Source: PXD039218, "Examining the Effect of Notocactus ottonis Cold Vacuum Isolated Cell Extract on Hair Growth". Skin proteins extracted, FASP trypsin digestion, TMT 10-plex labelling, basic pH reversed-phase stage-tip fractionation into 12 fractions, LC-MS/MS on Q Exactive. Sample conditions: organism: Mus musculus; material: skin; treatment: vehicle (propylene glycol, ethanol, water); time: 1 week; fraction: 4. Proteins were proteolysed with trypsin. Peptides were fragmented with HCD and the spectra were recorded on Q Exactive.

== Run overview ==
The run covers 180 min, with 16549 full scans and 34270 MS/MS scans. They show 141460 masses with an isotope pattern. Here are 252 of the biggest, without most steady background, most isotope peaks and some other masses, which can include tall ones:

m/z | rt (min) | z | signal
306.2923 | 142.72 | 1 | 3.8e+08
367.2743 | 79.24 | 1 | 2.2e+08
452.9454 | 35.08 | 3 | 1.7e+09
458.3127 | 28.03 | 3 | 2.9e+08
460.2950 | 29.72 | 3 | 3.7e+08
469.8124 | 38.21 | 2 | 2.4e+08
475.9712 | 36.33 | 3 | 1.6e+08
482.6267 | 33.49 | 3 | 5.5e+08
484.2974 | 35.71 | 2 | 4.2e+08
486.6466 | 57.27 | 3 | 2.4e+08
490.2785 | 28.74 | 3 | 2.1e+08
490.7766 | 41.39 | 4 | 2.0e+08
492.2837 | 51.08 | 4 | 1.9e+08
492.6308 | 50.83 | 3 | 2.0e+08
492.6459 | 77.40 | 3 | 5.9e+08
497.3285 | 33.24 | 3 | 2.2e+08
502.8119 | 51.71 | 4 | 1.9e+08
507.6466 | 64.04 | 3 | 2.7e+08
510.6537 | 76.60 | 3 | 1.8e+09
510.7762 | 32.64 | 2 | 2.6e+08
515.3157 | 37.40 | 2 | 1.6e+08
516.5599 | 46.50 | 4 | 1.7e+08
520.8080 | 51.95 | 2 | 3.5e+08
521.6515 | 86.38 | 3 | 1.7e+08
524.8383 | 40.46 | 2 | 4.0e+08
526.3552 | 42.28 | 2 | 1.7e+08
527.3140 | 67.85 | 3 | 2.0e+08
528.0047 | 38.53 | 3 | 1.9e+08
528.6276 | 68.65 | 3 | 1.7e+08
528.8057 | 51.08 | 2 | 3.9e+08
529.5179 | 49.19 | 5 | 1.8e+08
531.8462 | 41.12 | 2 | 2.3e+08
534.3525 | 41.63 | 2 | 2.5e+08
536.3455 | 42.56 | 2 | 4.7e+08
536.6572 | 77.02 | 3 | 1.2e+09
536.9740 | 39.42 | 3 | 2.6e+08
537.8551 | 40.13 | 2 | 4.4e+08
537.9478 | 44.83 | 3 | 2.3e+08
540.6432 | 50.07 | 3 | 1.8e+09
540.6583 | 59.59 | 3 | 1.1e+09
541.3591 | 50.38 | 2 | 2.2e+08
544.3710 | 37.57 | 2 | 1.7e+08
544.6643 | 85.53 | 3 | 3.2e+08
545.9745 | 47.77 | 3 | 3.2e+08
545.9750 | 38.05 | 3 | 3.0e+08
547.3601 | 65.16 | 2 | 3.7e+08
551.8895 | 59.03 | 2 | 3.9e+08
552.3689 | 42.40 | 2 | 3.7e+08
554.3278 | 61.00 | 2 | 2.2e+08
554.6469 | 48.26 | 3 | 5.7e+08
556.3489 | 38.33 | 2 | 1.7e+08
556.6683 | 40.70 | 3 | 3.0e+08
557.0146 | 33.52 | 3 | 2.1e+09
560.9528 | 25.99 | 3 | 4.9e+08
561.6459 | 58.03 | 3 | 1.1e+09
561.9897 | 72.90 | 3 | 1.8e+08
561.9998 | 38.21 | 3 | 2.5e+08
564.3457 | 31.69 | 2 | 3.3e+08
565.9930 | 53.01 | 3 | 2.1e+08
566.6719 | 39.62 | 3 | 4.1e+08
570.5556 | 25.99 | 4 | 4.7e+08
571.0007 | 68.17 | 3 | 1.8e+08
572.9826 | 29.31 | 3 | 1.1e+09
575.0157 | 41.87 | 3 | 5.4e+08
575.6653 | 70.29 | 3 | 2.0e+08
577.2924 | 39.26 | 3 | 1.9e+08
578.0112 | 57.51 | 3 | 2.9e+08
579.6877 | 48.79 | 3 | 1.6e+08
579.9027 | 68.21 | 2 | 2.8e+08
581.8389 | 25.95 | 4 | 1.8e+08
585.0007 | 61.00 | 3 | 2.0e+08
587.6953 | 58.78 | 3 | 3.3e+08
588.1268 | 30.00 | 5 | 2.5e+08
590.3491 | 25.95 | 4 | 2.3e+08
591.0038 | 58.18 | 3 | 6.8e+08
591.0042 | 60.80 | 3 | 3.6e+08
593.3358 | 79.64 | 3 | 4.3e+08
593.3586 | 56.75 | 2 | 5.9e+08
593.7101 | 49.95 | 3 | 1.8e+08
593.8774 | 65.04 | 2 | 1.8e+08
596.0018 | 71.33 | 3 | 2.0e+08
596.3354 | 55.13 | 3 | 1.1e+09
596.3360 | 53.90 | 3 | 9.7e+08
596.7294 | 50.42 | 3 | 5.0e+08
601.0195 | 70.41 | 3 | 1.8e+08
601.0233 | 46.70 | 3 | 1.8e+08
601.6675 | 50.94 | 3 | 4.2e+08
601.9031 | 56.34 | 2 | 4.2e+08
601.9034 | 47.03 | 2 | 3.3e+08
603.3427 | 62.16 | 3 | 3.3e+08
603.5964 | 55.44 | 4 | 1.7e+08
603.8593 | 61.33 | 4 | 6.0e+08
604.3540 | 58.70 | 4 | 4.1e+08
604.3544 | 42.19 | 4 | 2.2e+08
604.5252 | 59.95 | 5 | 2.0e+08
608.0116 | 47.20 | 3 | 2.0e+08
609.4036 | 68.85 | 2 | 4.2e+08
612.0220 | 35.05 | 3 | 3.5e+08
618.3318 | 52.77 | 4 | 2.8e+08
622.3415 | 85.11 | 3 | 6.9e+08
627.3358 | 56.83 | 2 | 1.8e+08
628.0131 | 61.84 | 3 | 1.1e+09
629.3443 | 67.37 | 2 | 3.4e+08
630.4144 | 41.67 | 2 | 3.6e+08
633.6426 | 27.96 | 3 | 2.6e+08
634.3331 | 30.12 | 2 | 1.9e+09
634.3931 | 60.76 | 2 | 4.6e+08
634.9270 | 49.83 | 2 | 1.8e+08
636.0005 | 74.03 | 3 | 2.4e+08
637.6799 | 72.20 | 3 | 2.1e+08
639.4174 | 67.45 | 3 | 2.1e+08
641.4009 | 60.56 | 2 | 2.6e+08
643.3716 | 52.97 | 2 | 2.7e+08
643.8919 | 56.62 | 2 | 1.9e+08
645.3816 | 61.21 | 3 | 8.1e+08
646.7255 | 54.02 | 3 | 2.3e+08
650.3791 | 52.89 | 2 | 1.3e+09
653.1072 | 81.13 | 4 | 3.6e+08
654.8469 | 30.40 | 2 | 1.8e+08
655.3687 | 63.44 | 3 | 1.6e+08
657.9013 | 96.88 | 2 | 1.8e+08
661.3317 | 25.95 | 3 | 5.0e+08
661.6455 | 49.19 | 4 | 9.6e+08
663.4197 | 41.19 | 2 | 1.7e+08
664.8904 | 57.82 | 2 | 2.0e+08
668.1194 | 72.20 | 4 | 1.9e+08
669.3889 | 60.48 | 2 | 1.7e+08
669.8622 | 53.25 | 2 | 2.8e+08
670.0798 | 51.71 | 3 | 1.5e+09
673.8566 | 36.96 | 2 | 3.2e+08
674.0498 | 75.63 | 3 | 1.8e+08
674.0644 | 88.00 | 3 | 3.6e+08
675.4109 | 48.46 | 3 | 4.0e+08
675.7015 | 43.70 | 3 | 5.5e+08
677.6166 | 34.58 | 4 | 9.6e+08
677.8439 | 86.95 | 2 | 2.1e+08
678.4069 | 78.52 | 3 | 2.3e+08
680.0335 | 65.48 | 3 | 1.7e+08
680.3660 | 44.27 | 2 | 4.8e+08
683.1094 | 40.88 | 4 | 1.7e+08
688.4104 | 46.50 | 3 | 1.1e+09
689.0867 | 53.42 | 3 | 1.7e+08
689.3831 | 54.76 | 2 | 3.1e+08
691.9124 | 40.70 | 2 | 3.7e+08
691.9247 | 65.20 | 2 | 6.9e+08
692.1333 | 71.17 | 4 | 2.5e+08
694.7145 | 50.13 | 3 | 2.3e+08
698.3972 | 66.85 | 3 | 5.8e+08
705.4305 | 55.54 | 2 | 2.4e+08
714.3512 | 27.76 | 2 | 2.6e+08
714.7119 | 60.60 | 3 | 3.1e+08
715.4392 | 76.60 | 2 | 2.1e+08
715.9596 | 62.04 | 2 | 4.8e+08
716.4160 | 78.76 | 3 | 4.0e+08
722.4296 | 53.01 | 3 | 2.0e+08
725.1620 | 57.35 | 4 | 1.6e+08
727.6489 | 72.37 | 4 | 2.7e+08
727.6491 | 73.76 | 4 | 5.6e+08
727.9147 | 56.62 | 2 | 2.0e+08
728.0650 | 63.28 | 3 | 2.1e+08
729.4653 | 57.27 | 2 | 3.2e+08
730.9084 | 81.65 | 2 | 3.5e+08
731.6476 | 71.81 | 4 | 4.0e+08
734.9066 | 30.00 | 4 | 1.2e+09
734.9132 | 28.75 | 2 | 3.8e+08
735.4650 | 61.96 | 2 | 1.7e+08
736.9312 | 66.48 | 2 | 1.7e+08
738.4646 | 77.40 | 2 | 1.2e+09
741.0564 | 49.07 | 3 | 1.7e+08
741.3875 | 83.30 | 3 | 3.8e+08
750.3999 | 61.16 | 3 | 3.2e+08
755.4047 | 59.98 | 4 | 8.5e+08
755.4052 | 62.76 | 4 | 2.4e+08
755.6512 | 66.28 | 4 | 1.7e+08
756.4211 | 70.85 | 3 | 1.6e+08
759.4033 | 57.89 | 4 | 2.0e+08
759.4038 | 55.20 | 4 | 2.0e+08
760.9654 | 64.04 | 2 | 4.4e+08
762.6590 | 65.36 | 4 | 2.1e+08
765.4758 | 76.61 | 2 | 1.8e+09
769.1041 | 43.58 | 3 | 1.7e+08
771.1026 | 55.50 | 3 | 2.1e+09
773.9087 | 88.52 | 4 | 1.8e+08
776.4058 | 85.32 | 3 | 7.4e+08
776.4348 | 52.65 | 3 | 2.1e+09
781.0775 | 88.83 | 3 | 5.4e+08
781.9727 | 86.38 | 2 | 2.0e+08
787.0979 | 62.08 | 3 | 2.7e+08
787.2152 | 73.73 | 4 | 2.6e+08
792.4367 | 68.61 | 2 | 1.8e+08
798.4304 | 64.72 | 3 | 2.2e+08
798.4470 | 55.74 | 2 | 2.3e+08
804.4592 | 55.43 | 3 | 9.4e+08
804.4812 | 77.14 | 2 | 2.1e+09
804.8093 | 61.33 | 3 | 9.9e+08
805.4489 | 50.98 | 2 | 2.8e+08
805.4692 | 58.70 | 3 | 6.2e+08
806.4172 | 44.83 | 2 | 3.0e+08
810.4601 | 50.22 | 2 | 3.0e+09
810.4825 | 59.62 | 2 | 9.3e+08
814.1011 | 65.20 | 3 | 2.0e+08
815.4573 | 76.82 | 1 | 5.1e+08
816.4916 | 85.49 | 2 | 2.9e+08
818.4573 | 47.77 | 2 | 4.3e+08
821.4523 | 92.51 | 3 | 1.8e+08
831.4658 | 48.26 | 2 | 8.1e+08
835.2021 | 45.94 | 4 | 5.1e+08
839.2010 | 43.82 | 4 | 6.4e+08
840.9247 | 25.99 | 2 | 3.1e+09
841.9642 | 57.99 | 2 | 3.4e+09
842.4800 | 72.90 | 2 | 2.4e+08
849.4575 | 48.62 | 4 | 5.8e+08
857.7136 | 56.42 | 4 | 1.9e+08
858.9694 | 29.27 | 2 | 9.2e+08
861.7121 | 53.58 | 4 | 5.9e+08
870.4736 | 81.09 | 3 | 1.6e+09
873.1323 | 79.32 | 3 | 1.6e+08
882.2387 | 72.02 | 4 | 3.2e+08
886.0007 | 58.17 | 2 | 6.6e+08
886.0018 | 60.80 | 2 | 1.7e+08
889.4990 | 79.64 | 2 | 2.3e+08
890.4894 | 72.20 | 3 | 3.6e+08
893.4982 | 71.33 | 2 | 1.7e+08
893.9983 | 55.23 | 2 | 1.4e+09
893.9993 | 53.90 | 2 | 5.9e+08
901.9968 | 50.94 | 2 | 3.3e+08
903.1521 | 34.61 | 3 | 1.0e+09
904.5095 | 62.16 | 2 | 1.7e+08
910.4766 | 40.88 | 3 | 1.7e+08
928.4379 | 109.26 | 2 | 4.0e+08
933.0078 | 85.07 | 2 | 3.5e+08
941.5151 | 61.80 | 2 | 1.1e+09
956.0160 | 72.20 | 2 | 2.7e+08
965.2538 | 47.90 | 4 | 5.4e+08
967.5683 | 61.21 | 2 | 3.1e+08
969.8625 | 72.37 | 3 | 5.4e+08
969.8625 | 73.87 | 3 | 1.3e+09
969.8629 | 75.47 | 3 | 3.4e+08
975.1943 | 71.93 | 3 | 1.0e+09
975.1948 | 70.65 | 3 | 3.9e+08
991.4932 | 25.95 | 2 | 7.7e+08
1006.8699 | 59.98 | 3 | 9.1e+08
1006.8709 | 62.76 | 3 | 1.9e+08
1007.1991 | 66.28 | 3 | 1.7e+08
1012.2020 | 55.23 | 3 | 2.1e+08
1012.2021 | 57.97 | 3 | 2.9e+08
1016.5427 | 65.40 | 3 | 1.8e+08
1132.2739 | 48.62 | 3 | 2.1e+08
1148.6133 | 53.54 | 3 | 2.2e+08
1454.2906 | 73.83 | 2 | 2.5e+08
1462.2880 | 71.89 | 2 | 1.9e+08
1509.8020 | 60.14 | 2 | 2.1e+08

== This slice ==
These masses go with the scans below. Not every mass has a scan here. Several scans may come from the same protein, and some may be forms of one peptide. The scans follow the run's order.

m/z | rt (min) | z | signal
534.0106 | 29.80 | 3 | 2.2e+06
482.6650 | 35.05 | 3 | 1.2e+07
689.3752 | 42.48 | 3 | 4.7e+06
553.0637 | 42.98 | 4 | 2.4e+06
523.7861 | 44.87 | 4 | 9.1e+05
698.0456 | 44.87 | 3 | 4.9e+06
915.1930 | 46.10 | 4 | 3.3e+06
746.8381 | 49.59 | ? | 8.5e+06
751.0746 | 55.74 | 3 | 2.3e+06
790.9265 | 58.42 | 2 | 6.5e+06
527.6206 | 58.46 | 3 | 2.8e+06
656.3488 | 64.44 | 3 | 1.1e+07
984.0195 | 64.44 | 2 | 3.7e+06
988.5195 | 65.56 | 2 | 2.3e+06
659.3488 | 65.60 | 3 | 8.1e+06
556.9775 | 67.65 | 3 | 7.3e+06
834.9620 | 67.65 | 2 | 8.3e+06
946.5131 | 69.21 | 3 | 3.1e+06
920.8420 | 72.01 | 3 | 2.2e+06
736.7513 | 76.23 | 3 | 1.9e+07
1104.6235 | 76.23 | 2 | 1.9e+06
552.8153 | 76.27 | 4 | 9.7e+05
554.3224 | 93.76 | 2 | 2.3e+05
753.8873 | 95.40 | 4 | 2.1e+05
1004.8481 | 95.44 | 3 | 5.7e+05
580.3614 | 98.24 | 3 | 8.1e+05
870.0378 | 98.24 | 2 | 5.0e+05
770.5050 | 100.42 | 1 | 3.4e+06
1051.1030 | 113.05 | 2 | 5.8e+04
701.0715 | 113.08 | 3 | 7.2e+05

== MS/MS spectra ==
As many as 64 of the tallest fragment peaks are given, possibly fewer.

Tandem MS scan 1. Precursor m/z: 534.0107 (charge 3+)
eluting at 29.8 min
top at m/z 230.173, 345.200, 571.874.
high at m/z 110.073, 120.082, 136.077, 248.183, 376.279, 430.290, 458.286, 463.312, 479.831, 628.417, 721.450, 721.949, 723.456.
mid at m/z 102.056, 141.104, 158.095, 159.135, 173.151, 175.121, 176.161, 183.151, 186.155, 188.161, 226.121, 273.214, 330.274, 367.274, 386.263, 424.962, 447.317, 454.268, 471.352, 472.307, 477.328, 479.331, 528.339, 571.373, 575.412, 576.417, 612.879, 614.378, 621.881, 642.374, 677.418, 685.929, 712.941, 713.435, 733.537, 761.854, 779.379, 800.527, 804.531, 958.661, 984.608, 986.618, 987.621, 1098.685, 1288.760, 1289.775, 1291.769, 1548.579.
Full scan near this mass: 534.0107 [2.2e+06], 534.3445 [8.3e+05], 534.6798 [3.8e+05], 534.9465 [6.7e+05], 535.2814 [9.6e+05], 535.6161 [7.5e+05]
Interpretation: (tmt)-DLPSPQK(tmt)K(tmt) - high, 98%
Peak labels: 230.173 [whole tag]; 345.200 [b1]; 367.274 [y2++]; 376.279 [y1]; 430.290 [a2]; 458.286 [b2]; 479.831 [y4++]; 528.339 [prec-NH3+++]; 571.874 [y6++]; 612.879 [b7++]; 614.378 [a4]; 628.417 [y7++]; 642.374 [b4]; 733.537 [y2]; 958.661 [y4]

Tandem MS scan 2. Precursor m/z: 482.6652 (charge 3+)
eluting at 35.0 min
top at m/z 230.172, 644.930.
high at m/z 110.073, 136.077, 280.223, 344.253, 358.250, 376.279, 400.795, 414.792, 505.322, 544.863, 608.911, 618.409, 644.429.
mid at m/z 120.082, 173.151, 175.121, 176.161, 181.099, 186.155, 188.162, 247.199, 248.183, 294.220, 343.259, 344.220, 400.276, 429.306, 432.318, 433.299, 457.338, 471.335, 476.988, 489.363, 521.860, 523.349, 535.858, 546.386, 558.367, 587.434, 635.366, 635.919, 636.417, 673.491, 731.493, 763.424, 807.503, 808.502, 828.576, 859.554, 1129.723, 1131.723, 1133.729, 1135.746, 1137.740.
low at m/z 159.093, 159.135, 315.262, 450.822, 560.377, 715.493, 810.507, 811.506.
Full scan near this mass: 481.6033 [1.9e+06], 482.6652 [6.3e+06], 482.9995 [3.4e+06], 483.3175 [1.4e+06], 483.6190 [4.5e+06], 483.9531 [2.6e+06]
Interpretation: (tmt)-K(tmt)AGLLEK(tmt) - high, 98%
Peak labels: 230.172 [whole tag]; 294.220 [b1++]; 358.250 [b3++]; 376.279 [y1]; 414.792 [b4++]; 471.335 [b5++]; 476.988 [prec-NH3+++]; 505.322 [y2]; 535.858 [b6++]; 587.434 [b1]; 618.409 [y3]; 715.493 [b3]; 731.493 [y4]; 828.576 [b4]; 859.554 [y6]

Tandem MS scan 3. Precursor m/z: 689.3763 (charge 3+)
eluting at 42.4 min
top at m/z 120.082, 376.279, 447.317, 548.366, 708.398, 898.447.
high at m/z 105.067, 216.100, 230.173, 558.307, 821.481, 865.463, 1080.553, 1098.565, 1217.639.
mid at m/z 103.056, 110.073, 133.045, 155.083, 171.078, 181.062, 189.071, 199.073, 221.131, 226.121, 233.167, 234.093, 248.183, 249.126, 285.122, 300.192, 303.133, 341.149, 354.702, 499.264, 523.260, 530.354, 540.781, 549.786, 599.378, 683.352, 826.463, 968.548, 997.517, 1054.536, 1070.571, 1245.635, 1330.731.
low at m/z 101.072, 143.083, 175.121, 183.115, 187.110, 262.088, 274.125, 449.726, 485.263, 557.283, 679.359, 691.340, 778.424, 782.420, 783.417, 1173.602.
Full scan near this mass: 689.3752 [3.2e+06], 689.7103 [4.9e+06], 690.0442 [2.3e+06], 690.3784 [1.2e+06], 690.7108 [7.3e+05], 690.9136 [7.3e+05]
Interpretation: SQSVRPGADVTFIC(cam)TAK(tmt) - high, 99%
Peak labels: 101.072 [Q immonium]; 120.082 [F immonium]; 133.045 [C(cam) immonium]; 155.083 [int. PG]; 187.110 [int. SV]; 199.073 [b2-NH3]; 216.100 [b2]; 221.131 [int. TF-CO]; 226.121 [int. PGA]; 230.173 [whole tag]; 234.093 [int. C(cam)T-CO]; 249.126 [int. TF]; 262.088 [int. C(cam)T]; 274.125 [int. IC(cam)]; 285.122 [b3-H2O]; 303.133 [b3]; 341.149 [int. PGAD]; 354.702 [y4++]; 376.279 [y1]; 447.317 [y2]; 449.726 [b9++]; 499.264 [b10++]; 530.354 [y3-H2O]; 540.781 [b11-H2O++]; 548.366 [y3]; 549.786 [b11++]; 558.307 [b5]; 708.398 [y4]; 783.417 [b8]; 821.481 [y5]; 898.447 [b9]; 968.548 [y6]; 997.517 [b10]; 1070.571 [a11]; 1080.553 [b11-H2O]; 1098.565 [b11]; 1217.639 [a12]; 1245.635 [b12]

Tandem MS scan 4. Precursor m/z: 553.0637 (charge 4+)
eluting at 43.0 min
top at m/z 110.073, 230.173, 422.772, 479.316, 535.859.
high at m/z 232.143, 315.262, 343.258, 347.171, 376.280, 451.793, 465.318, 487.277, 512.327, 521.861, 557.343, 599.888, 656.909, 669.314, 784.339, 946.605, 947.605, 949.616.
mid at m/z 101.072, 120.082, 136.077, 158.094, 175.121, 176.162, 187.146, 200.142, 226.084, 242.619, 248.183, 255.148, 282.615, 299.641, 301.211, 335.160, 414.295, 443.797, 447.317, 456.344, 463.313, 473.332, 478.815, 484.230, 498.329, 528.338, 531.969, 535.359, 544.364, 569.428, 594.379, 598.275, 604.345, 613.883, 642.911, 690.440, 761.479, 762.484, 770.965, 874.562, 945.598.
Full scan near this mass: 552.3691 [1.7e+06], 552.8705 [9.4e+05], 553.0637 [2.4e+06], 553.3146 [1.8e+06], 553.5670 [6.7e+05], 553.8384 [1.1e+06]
Interpretation: (tmt)-AADK(tmt)LIQNLDANHDGR - high, 99%
Peak labels: 101.072 [Q immonium]; 110.073 [H immonium]; 158.094 [y1-NH3]; 175.121 [y1]; 230.173 [whole tag]; 232.143 [y2]; 242.619 [y4++]; 299.641 [y5++]; 301.211 [b1]; 335.160 [y6++]; 347.171 [y3]; 422.772 [b4++]; 479.316 [b5++]; 484.230 [y4]; 487.277 [b3]; 535.859 [b6++]; 598.275 [y5]; 599.888 [b7++]; 656.909 [b8++]; 669.314 [y6]; 770.965 [b10++]; 784.339 [y7]

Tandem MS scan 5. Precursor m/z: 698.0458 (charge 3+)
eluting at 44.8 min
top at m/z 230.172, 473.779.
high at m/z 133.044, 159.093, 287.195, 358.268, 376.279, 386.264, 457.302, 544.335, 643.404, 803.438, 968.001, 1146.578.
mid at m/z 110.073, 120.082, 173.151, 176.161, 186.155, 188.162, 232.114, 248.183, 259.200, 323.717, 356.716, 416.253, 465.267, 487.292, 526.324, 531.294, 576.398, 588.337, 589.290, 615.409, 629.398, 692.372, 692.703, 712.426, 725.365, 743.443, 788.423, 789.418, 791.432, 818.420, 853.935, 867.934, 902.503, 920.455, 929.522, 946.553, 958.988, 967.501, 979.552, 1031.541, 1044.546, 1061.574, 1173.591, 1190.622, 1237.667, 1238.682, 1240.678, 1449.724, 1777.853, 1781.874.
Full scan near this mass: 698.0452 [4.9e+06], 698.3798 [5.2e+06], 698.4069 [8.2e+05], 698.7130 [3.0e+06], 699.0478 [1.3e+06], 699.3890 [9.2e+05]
Interpretation: (tmt)-GVASVC(cam)VEDWNNRK(tmt) - high, 99%
Peak labels: 133.044 [C(cam) immonium]; 159.093 [W immonium]; 230.172 [whole tag]; 259.200 [a1]; 287.195 [b1]; 323.717 [y3++]; 358.268 [a2]; 376.279 [y1]; 386.264 [b2]; 457.302 [b3]; 465.267 [y5-NH3++]; 473.779 [y5++]; 526.324 [b4-H2O]; 531.294 [y6++]; 544.335 [b4]; 615.409 [a5]; 629.398 [y3-NH3]; 643.404 [b5]; 692.372 [prec-NH3+++]; 692.703 [prec-NH3+++ iso1]; 725.365 [y9++]; 743.443 [y4-NH3]; 803.438 [b6]; 818.420 [y11++]; 853.935 [y12++]; 902.503 [b7]; 929.522 [y5-NH3]; 946.553 [y5]; 1031.541 [b8]; 1044.546 [y6-NH3]; 1061.574 [y6]; 1146.578 [b9]; 1173.591 [y7-NH3]; 1190.622 [y7]; 1449.724 [y9]

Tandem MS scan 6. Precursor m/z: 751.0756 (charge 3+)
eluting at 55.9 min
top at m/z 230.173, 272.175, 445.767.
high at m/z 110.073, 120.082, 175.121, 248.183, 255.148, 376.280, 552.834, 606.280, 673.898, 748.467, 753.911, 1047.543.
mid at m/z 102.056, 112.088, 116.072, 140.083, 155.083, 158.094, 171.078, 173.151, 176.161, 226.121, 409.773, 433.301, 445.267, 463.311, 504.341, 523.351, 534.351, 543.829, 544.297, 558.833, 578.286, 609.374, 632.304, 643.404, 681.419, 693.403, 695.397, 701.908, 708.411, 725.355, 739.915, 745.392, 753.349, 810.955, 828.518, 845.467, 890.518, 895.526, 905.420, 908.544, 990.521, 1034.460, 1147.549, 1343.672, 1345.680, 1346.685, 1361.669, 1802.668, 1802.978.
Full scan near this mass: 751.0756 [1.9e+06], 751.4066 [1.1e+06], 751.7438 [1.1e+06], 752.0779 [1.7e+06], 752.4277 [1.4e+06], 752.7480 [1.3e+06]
Interpretation: (tmt)-MGK(tmt)DITLEC(cam)ISSGEPR - high, 99%
Peak labels: 102.056 [E immonium]; 112.088 [R-NH3 immonium]; 158.094 [y1-NH3]; 175.121 [y1]; 230.173 [whole tag]; 255.148 [y2-NH3]; 272.175 [y2]; 445.767 [b4++]; 543.829 [b6-H2O++]; 552.834 [b6++]; 609.374 [b7++]; 632.304 [y6]; 643.404 [int. GK(tmt)DI]; 673.898 [b8++]; 745.392 [y7]; 753.911 [b9++]; 845.467 [b11-NH3++]; 890.518 [b4]; 905.420 [y8]; 990.521 [b14++]; 1034.460 [y9]; 1147.549 [y10]; 1343.672 [y12-H2O]; 1361.669 [y12]

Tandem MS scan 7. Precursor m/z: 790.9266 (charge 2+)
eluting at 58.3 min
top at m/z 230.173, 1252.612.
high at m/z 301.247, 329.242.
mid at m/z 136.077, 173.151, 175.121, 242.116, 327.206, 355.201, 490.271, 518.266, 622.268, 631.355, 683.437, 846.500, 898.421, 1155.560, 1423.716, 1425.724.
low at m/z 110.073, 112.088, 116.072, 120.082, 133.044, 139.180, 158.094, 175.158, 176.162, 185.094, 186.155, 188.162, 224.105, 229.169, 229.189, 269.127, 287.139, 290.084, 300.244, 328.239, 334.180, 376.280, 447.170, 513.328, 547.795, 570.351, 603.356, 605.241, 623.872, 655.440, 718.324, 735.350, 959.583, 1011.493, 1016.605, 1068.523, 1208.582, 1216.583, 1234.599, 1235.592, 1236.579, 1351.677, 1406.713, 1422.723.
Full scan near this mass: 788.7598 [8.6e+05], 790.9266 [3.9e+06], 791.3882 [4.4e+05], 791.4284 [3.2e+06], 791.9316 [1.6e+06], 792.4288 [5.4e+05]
Interpretation: (tmt)-VPSGLYLGTC(cam)ER - high, 99%
Peak labels: 112.088 [R-NH3 immonium]; 133.044 [C(cam) immonium]; 136.077 [Y immonium]; 158.094 [y1-NH3]; 175.121 [y1]; 185.094 [int. PS]; 224.105 [int. PSG-H2O]; 230.173 [whole tag]; 242.116 [int. PSG]; 287.139 [y2-NH3]; 290.084 [int. C(cam)E]; 301.247 [a1]; 329.242 [b1]; 334.180 [int. GLY]; 355.201 [int. PSGL]; 447.170 [y3-NH3]; 513.328 [b3]; 518.266 [int. PSGLY]; 570.351 [b4]; 605.241 [y5-NH3]; 622.268 [y5]; 631.355 [int. PSGLYL]; 655.440 [a5]; 683.437 [b5]; 718.324 [y6-NH3]; 735.350 [y6]; 846.500 [b6]; 898.421 [y7]; 959.583 [b7]; 1011.493 [y8]; 1016.605 [b8]; 1068.523 [y9]; 1155.560 [y10]; 1234.599 [y11-H2O]; 1235.592 [y11-NH3]; 1252.612 [y11]

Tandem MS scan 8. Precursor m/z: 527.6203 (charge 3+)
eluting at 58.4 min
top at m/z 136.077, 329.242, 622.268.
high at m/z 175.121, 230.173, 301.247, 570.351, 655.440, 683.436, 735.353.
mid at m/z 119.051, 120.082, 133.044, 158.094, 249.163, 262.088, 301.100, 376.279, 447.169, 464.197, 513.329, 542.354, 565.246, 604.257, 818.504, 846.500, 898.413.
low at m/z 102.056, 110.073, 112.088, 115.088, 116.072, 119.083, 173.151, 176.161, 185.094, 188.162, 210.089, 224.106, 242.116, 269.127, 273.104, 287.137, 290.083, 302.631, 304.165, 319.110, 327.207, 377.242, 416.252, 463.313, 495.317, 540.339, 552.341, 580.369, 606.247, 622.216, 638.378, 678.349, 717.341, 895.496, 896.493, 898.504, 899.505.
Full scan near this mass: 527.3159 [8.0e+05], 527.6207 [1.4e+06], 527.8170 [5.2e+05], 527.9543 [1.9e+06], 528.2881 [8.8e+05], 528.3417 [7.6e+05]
Same neutral mass as scan 7, in a different charge state and at about the same time. Recurring here: that scan's b3, b4, b5, b6, y1, y5, y6 and y7.
Interpretation: (tmt)-VPSGLYLGTC(cam)ER - high, 99%
Peak labels: 102.056 [E immonium]; 112.088 [R-NH3 immonium]; 133.044 [C(cam) immonium]; 136.077 [Y immonium]; 158.094 [y1-NH3]; 175.121 [y1]; 185.094 [int. PS]; 224.106 [int. PSG-H2O]; 230.173 [whole tag]; 242.116 [int. PSG]; 262.088 [int. TC(cam)]; 287.137 [y2-NH3]; 290.083 [int. C(cam)E]; 301.100 [int. GTC(cam)-H2O]; 301.247 [a1]; 302.631 [y5-H2O++]; 304.165 [y2]; 319.110 [int. GTC(cam)]; 329.242 [b1]; 447.169 [y3-NH3]; 464.197 [y3]; 495.317 [b3-H2O]; 513.329 [b3]; 542.354 [a4]; 552.341 [b4-H2O]; 565.246 [y4]; 570.351 [b4]; 604.257 [y5-H2O]; 622.268 [y5]; 655.440 [a5]; 683.436 [b5]; 717.341 [y6-H2O]; 735.353 [y6]; 818.504 [a6]; 846.500 [b6]; 898.413 [y7]

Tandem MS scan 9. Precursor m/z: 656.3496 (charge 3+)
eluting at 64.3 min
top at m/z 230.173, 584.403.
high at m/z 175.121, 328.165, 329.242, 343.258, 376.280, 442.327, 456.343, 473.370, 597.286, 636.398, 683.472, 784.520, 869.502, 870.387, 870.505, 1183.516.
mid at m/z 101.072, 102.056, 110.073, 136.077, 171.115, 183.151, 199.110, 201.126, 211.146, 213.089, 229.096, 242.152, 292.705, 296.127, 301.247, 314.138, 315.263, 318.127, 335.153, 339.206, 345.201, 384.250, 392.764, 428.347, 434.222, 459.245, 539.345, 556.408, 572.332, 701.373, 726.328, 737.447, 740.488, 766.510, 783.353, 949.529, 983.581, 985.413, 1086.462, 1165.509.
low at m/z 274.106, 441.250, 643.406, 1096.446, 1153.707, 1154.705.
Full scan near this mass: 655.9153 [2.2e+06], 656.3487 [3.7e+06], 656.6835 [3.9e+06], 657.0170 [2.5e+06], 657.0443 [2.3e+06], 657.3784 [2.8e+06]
Interpretation: (tmt)-LLQVTPTDSGEYVC(cam)R - high, 99%
Peak labels: 101.072 [Q immonium]; 102.056 [E immonium]; 136.077 [Y immonium]; 171.115 [int. TP-CO]; 175.121 [y1]; 199.110 [int. TP]; 201.126 [int. VT]; 230.173 [whole tag]; 242.152 [int. LQ]; 274.106 [int. SGE]; 296.127 [int. PTD-H2O]; 314.138 [int. PTD]; 315.263 [a1]; 318.127 [y2-NH3]; 335.153 [y2]; 343.258 [b1]; 428.347 [a2]; 434.222 [y3]; 456.343 [b2]; 556.408 [a3]; 584.403 [b3]; 597.286 [y4]; 683.472 [b4]; 726.328 [y5]; 766.510 [b5-H2O]; 783.353 [y6]; 784.520 [b5]; 870.387 [y7]; 985.413 [y8]; 1086.462 [y9]; 1165.509 [y10-H2O]; 1183.516 [y10]

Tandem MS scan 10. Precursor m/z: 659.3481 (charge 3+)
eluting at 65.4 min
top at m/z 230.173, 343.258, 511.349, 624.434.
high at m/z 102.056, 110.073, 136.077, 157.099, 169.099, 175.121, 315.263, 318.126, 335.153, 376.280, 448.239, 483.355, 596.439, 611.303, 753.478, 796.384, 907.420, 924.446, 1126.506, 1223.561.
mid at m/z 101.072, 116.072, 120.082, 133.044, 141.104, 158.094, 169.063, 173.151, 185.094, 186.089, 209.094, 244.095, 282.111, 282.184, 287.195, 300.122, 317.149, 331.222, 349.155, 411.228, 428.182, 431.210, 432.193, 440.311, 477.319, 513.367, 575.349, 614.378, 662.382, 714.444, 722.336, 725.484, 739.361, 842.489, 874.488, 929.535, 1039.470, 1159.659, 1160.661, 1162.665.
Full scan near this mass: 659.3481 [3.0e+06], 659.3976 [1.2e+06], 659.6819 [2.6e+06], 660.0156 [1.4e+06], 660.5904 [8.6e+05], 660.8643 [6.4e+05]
Interpretation: (tmt)-LPAIEPSDQGQYLC(cam)R - high, 99%
Peak labels: 101.072 [Q immonium]; 102.056 [E immonium]; 133.044 [C(cam) immonium]; 136.077 [Y immonium]; 141.104 [int. PA-CO]; 157.099 [int. PS-CO]; 158.094 [y1-NH3]; 169.099 [int. PA]; 175.121 [y1]; 185.094 [int. PS]; 186.089 [int. QG]; 230.173 [whole tag]; 244.095 [int. DQ]; 282.111 [int. PSD-H2O]; 282.184 [int. PAI]; 300.122 [int. PSD]; 315.263 [a1]; 318.126 [y2-NH3]; 335.153 [y2]; 343.258 [b1]; 349.155 [int. GQY]; 411.228 [int. PAIE]; 428.182 [int. PSDQ]; 431.210 [y3-NH3]; 440.311 [b2]; 448.239 [y3]; 483.355 [a3]; 511.349 [b3]; 596.439 [a4]; 611.303 [y4]; 624.434 [b4]; 722.336 [y5-NH3]; 725.484 [a5]; 739.361 [y5]; 753.478 [b5]; 796.384 [y6]; 907.420 [y7-NH3]; 924.446 [y7]; 1039.470 [y8]; 1126.506 [y9]; 1223.561 [y10]

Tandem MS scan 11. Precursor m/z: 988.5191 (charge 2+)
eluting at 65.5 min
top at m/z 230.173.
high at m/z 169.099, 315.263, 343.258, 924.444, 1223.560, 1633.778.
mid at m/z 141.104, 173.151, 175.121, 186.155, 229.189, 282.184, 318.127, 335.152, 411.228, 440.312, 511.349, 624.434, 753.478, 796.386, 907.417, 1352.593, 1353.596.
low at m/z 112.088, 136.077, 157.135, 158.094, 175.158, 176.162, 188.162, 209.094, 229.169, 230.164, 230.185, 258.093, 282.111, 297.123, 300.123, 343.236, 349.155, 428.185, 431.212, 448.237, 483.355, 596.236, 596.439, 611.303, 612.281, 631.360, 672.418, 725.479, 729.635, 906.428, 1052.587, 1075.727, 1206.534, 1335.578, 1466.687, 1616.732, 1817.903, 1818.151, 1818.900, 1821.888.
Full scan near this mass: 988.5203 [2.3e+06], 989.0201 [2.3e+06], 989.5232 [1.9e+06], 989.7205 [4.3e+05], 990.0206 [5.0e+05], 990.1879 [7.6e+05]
Same neutral mass as scan 10, in a different charge state and at about the same time. Recurring here: scan 10's b5, y1, y2, y3, y4, y6, y7 and y10.
Interpretation: (tmt)-LPAIEPSDQGQYLC(cam)R - high, 99%
Peak labels: 112.088 [R-NH3 immonium]; 136.077 [Y immonium]; 141.104 [int. PA-CO]; 158.094 [y1-NH3]; 169.099 [int. PA]; 175.121 [y1]; 230.173 [whole tag]; 282.111 [int. PSD-H2O]; 282.184 [int. PAI]; 300.123 [int. PSD]; 315.263 [a1]; 318.127 [y2-NH3]; 335.152 [y2]; 343.258 [b1]; 349.155 [int. GQY]; 411.228 [int. PAIE]; 428.185 [int. PSDQ]; 431.212 [y3-NH3]; 440.312 [b2]; 448.237 [y3]; 483.355 [a3]; 511.349 [b3]; 596.439 [a4]; 611.303 [y4]; 612.281 [y10++]; 624.434 [b4]; 725.479 [a5]; 753.478 [b5]; 796.386 [y6]; 907.417 [y7-NH3]; 924.444 [y7]; 1052.587 [b8]; 1206.534 [y10-NH3]; 1223.560 [y10]; 1335.578 [y11-NH3]; 1352.593 [y11]; 1353.596 [y11 iso1]; 1633.778 [y14]

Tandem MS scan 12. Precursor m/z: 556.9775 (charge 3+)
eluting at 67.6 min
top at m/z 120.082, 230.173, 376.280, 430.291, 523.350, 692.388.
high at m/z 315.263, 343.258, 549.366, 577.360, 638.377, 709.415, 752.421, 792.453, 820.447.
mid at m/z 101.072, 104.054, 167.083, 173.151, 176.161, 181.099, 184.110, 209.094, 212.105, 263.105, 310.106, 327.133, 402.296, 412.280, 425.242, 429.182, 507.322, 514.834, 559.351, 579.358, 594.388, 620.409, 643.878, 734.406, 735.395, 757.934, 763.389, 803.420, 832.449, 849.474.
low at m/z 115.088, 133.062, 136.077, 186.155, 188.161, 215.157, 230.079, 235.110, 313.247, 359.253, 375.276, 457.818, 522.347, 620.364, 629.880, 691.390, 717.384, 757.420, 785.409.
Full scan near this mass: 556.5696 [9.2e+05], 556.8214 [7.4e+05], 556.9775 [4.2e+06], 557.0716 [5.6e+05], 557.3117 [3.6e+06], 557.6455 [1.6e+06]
Interpretation: (tmt)-LSFDQPNDFK(tmt) - high, 99%
Peak labels: 101.072 [Q immonium]; 120.082 [F immonium]; 184.110 [int. PN-CO]; 212.105 [int. PN]; 230.079 [int. ND]; 230.173 [whole tag]; 235.110 [int. SF]; 263.105 [int. FD]; 315.263 [a1]; 327.133 [int. PND]; 343.258 [b1]; 359.253 [y1-NH3]; 376.280 [y1]; 402.296 [a2]; 412.280 [b2-H2O]; 425.242 [y5++]; 430.291 [b2]; 523.350 [y2]; 549.366 [a3]; 559.351 [b3-H2O]; 577.360 [b3]; 620.364 [y3-H2O]; 638.377 [y3]; 692.388 [b4]; 734.406 [y4-H2O]; 735.395 [y4-NH3]; 752.421 [y4]; 792.453 [a5]; 803.420 [b5-NH3]; 820.447 [b5]; 832.449 [y5-NH3]; 849.474 [y5]

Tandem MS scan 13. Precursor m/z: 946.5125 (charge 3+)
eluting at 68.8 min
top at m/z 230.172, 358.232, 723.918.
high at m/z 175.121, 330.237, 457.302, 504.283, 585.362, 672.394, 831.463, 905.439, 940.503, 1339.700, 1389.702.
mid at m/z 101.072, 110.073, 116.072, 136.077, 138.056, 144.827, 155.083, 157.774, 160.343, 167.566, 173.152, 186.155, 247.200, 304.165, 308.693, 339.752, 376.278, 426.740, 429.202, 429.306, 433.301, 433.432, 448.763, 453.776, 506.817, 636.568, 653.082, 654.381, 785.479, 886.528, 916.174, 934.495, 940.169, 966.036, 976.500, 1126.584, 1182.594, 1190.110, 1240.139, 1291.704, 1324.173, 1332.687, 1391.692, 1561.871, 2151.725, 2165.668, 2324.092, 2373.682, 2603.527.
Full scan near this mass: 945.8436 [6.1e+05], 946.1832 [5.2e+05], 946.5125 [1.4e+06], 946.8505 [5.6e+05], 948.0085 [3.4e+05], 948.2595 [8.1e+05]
Interpretation: no peptide assigned

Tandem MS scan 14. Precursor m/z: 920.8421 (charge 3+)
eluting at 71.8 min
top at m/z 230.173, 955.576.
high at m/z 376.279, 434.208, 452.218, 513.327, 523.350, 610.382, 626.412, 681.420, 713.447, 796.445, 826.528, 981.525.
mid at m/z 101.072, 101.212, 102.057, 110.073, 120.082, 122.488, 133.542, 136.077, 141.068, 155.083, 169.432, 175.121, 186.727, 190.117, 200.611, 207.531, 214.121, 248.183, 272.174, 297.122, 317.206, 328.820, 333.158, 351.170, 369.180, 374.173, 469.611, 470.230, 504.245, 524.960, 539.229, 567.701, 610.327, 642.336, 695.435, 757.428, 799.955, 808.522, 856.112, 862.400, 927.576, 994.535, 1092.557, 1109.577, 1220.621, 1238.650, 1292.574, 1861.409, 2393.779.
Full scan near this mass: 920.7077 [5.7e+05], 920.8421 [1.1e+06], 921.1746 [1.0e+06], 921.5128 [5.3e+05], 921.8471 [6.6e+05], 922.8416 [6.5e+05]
Interpretation: (tmt)-SPVISIEPPSSTVQQGQDASFK(tmt) - high, 99%
Peak labels: 101.072 [Q immonium]; 102.057 [E immonium]; 120.082 [F immonium]; 230.173 [whole tag]; 317.206 [b1]; 369.180 [int. PPSS]; 376.279 [y1]; 470.230 [int. PPSST]; 513.327 [b3]; 523.350 [y2]; 610.327 [y9-H2O++]; 610.382 [y3]; 626.412 [b4]; 681.420 [y4]; 695.435 [b5-H2O]; 713.447 [b5]; 796.445 [y5]; 808.522 [b6-H2O]; 826.528 [b6]; 927.576 [a7]; 955.576 [b7]; 981.525 [y7]; 1092.557 [y8-NH3]; 1220.621 [y9-NH3]

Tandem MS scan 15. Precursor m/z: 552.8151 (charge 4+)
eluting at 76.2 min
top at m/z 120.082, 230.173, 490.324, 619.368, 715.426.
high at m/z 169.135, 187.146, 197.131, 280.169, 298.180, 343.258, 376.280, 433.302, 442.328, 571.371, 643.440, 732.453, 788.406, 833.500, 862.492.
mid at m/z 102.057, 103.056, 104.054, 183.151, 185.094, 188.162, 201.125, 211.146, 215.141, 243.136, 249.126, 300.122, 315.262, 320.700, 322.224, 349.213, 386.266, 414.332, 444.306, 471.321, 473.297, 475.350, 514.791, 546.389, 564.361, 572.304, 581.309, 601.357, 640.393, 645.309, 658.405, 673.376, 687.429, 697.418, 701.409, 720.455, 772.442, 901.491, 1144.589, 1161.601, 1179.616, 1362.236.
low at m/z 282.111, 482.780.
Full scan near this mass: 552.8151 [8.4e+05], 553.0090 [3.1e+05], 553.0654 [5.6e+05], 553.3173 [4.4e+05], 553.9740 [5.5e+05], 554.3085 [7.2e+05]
Interpretation: (tmt)-LVESGFTTDPVTIENK(tmt) - high, 99%
Peak labels: 102.057 [E immonium]; 120.082 [F immonium]; 169.135 [int. PV-CO]; 187.146 [int. TI-CO]; 197.131 [int. PV]; 201.125 [int. VT]; 215.141 [int. TI]; 230.173 [whole tag]; 243.136 [int. IE]; 249.126 [int. FT]; 280.169 [int. PVT-H2O]; 298.180 [int. PVT]; 315.262 [a1]; 343.258 [b1]; 376.280 [y1]; 414.332 [a2]; 442.328 [b2]; 473.297 [y2-NH3]; 490.324 [y2]; 571.371 [b3]; 601.357 [y3-H2O]; 619.368 [y3]; 640.393 [b4-H2O]; 658.405 [b4]; 687.429 [a5]; 697.418 [b5-H2O]; 715.426 [b5]; 732.453 [y4]; 833.500 [y5]; 862.492 [b6]; 1161.601 [b9-H2O]; 1179.616 [b9]

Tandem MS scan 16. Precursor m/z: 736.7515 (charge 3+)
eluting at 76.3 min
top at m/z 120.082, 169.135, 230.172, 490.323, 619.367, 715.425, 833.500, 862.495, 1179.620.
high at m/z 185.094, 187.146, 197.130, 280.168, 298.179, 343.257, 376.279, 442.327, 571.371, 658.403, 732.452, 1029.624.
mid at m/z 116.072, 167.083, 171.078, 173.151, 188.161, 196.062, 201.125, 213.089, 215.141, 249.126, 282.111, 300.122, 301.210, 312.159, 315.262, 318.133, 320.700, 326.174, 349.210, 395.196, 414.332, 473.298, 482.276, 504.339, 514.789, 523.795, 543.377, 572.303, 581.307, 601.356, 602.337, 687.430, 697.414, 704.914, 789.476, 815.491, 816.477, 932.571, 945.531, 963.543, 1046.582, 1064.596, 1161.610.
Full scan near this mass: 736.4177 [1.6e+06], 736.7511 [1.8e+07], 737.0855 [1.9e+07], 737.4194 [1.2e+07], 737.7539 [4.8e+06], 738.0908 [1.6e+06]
The same neutral mass as scan 15, at another charge and at about the same time. Shared peaks include that scan's b5, b6, b9, y1, y2, y3, y4 and y5.
Interpretation: (tmt)-LVESGFTTDPVTIENK(tmt) - high, 99%
Peak labels: 120.082 [F immonium]; 169.135 [int. PV-CO]; 185.094 [int. DP-CO]; 187.146 [int. TI-CO]; 197.130 [int. PV]; 201.125 [int. VT]; 213.089 [int. DP]; 215.141 [int. TI]; 230.172 [whole tag]; 249.126 [int. FT]; 280.168 [int. PVT-H2O]; 298.179 [int. PVT]; 300.122 [int. TTD-H2O]; 312.159 [int. DPV]; 315.262 [a1]; 318.133 [int. TTD]; 343.257 [b1]; 376.279 [y1]; 414.332 [a2]; 442.327 [b2]; 473.298 [y2-NH3]; 490.323 [y2]; 543.377 [a3]; 571.371 [b3]; 601.356 [y3-H2O]; 602.337 [y3-NH3]; 619.367 [y3]; 658.403 [b4]; 687.430 [a5]; 697.414 [b5-H2O]; 715.425 [b5]; 732.452 [y4]; 815.491 [y5-H2O]; 816.477 [y5-NH3]; 833.500 [y5]; 862.495 [b6]; 932.571 [y6]; 945.531 [b7-H2O]; 963.543 [b7]; 1029.624 [y7]; 1046.582 [b8-H2O]; 1064.596 [b8]; 1161.610 [b9-H2O]; 1179.620 [b9]

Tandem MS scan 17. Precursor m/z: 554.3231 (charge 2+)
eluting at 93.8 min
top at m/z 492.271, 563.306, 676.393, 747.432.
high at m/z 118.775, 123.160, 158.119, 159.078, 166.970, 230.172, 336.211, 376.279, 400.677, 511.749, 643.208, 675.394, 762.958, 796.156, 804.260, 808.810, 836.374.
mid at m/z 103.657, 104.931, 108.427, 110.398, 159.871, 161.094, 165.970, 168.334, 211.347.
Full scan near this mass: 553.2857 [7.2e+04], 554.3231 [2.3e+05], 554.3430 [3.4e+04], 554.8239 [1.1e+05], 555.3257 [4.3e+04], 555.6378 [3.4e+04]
Interpretation: (tmt)-FN(deam)AIALSAA - high, 98%
Peak labels: 159.078 [int. SA]; 161.094 [y2]; 230.172 [whole tag]; 492.271 [b2]; 563.306 [b3]; 676.393 [b4]; 747.432 [b5]

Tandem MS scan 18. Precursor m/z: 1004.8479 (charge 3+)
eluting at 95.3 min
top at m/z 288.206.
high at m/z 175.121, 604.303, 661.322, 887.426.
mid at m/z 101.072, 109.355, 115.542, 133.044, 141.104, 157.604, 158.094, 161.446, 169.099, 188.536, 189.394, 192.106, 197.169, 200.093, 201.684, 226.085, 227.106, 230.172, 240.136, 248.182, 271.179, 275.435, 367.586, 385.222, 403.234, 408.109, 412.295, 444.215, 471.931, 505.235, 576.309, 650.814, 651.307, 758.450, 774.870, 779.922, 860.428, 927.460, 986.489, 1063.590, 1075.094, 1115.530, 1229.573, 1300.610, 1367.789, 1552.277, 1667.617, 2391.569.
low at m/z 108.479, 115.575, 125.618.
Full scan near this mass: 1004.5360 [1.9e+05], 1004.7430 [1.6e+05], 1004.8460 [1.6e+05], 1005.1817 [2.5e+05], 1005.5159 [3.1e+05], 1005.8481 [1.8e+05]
Interpretation: (tmt)-DC(cam)VGPEVENAC(cam)ANPAAGTVILLEN(deam)LR - high, 99%
Peak labels: 133.044 [C(cam) immonium]; 141.104 [int. PA-CO]; 158.094 [y1-NH3]; 169.099 [int. PA]; 175.121 [y1]; 227.106 [int. PE]; 230.172 [whole tag]; 240.136 [int. PAA]; 271.179 [y2-NH3]; 288.206 [y2]; 385.222 [y3-H2O]; 403.234 [y3]; 505.235 [b2]; 576.309 [a3]; 604.303 [b3]; 661.322 [b4]; 758.450 [y6]; 887.426 [b6]; 986.489 [b7]; 1115.530 [b8]; 1229.573 [b9]; 1300.610 [b10]; 1367.789 [y13]

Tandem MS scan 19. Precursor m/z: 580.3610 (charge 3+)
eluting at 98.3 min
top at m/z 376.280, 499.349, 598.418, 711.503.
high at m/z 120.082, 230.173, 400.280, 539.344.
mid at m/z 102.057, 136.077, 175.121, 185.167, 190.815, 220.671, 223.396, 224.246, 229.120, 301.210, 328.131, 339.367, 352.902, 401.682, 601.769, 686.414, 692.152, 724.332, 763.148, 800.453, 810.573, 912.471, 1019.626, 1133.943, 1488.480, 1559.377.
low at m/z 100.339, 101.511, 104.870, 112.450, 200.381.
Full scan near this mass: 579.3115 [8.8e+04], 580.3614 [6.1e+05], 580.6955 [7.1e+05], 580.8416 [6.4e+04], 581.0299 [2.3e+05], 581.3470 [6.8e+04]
Interpretation: (tmt)-AVVVLVENFYK(tmt) - high, 99%
Peak labels: 102.057 [E immonium]; 120.082 [F immonium]; 136.077 [Y immonium]; 229.120 [int. VE]; 230.173 [whole tag]; 301.210 [b1]; 376.280 [y1]; 400.280 [b2]; 499.349 [b3]; 539.344 [y2]; 598.418 [b4]; 686.414 [y3]; 711.503 [b5]; 800.453 [y4]; 810.573 [b6]; 912.471 [y5-NH3]

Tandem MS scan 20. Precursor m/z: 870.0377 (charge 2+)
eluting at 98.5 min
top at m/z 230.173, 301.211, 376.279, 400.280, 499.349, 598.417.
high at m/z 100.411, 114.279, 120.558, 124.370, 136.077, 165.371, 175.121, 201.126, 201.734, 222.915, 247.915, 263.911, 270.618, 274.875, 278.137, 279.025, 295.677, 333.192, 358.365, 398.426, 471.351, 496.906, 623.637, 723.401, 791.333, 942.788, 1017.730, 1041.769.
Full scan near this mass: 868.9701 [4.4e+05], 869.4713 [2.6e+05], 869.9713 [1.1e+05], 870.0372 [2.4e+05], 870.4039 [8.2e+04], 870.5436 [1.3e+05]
Same neutral mass as scan 19, in a different charge state and at about the same time. Recurring here: that scan's b1, b2, b3, b4 and y1.
Interpretation: (tmt)-AVVVLVENFYK(tmt) - high, 98%
Peak labels: 136.077 [Y immonium]; 230.173 [whole tag]; 301.211 [b1]; 376.279 [y1]; 400.280 [b2]; 471.351 [a3]; 499.349 [b3]; 598.417 [b4]

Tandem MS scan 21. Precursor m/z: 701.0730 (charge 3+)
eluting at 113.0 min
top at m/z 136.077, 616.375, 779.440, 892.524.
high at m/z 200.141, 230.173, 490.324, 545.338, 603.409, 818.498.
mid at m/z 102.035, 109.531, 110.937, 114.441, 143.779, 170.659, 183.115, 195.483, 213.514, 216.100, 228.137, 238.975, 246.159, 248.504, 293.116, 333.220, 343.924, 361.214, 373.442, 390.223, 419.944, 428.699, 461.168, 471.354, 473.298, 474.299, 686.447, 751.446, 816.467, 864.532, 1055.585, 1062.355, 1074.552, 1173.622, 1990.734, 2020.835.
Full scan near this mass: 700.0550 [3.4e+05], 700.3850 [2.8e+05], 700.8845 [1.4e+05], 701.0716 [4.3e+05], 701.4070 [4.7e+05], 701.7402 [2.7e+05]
Interpretation: (tmt)-MLAAYLYEVSQLK(tmt)N - high, 99%
Peak labels: 136.077 [Y immonium]; 216.100 [int. SQ]; 230.173 [whole tag]; 293.116 [int. YE]; 333.220 [a1]; 361.214 [b1]; 471.354 [int. LK(tmt)]; 473.298 [y2-NH3]; 474.299 [b2]; 490.324 [y2]; 545.338 [b3]; 603.409 [y3]; 616.375 [b4]; 686.447 [int. SQLK(tmt)]; 751.446 [a5]; 779.440 [b5]; 818.498 [y5]; 864.532 [a6]; 892.524 [b6]; 1055.585 [b7]

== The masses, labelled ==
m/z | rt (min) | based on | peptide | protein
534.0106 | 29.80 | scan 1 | (tmt)-DLPSPQK(tmt)K(tmt) | Ighm
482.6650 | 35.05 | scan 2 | (tmt)-K(tmt)AGLLEK(tmt) | Arg1
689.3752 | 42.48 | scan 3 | SQSVRPGADVTFIC(cam)TAK(tmt) | Hspg2
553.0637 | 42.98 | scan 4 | (tmt)-AADK(tmt)LIQNLDANHDGR | S100a16
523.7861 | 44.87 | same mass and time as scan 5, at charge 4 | (tmt)-GVASVC(cam)VEDWNNRK(tmt) | Ighm
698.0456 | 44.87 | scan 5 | (tmt)-GVASVC(cam)VEDWNNRK(tmt) | Ighm
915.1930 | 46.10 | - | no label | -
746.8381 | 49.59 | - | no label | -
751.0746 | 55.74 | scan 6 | (tmt)-MGK(tmt)DITLEC(cam)ISSGEPR | Hspg2
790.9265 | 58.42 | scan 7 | (tmt)-VPSGLYLGTC(cam)ER | Hspg2
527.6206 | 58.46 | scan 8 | (tmt)-VPSGLYLGTC(cam)ER | Hspg2
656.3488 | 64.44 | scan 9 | (tmt)-LLQVTPTDSGEYVC(cam)R | Hspg2
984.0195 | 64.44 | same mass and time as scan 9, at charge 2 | (tmt)-LLQVTPTDSGEYVC(cam)R | Hspg2
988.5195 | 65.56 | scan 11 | (tmt)-LPAIEPSDQGQYLC(cam)R | Hspg2
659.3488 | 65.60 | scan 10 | (tmt)-LPAIEPSDQGQYLC(cam)R | Hspg2
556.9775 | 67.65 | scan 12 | (tmt)-LSFDQPNDFK(tmt) | Hspg2
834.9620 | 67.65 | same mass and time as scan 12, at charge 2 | (tmt)-LSFDQPNDFK(tmt) | Hspg2
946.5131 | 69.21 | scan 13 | no label | -
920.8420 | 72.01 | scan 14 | (tmt)-SPVISIEPPSSTVQQGQDASFK(tmt) | Hspg2
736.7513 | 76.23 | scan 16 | (tmt)-LVESGFTTDPVTIENK(tmt) | Ighm
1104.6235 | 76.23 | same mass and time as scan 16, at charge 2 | (tmt)-LVESGFTTDPVTIENK(tmt) | Ighm
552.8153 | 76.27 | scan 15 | (tmt)-LVESGFTTDPVTIENK(tmt) | Ighm
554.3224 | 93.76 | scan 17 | (tmt)-FN(deam)AIALSAA | Uchl3 (or a close relative)
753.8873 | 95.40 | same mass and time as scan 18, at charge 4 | (tmt)-DC(cam)VGPEVENAC(cam)ANPAAGTVILLEN(deam)LR | Pgk1
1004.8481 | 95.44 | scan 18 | (tmt)-DC(cam)VGPEVENAC(cam)ANPAAGTVILLEN(deam)LR | Pgk1
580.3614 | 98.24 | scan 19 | (tmt)-AVVVLVENFYK(tmt) | S100a16
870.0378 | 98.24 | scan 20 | (tmt)-AVVVLVENFYK(tmt) | S100a16
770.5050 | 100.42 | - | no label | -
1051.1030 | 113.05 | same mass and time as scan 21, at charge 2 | (tmt)-MLAAYLYEVSQLK(tmt)N | Cndp2
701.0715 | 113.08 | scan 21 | (tmt)-MLAAYLYEVSQLK(tmt)N | Cndp2

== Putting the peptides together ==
- Scans 1, 5, 15 and 16: 3 peptides of Immunoglobulin heavy constant mu (Ighm, P01872, Mus musculus). These scans cover residues 155-170, 287-300 and 310-317 of its 454 residues.
- Scans 3, 6, 7, 8, 9, 10, 11, 12 and 14: 7 peptides of Basement membrane-specific heparan sulfate proteoglycan core protein (Hspg2, E9PZ16, Mus musculus). These scans cover residues 542-551, 1147-1158, 1779-1795, 1919-1933, 2488-2502, 3018-3039 and 3123-3138 of its 4383 residues.
- Scans 4, 19 and 20: 2 peptides of Protein S100-A16 (S100a16, Q9D708, Mus musculus). These scans cover residues 11-21 and 58-73 of its 124 residues.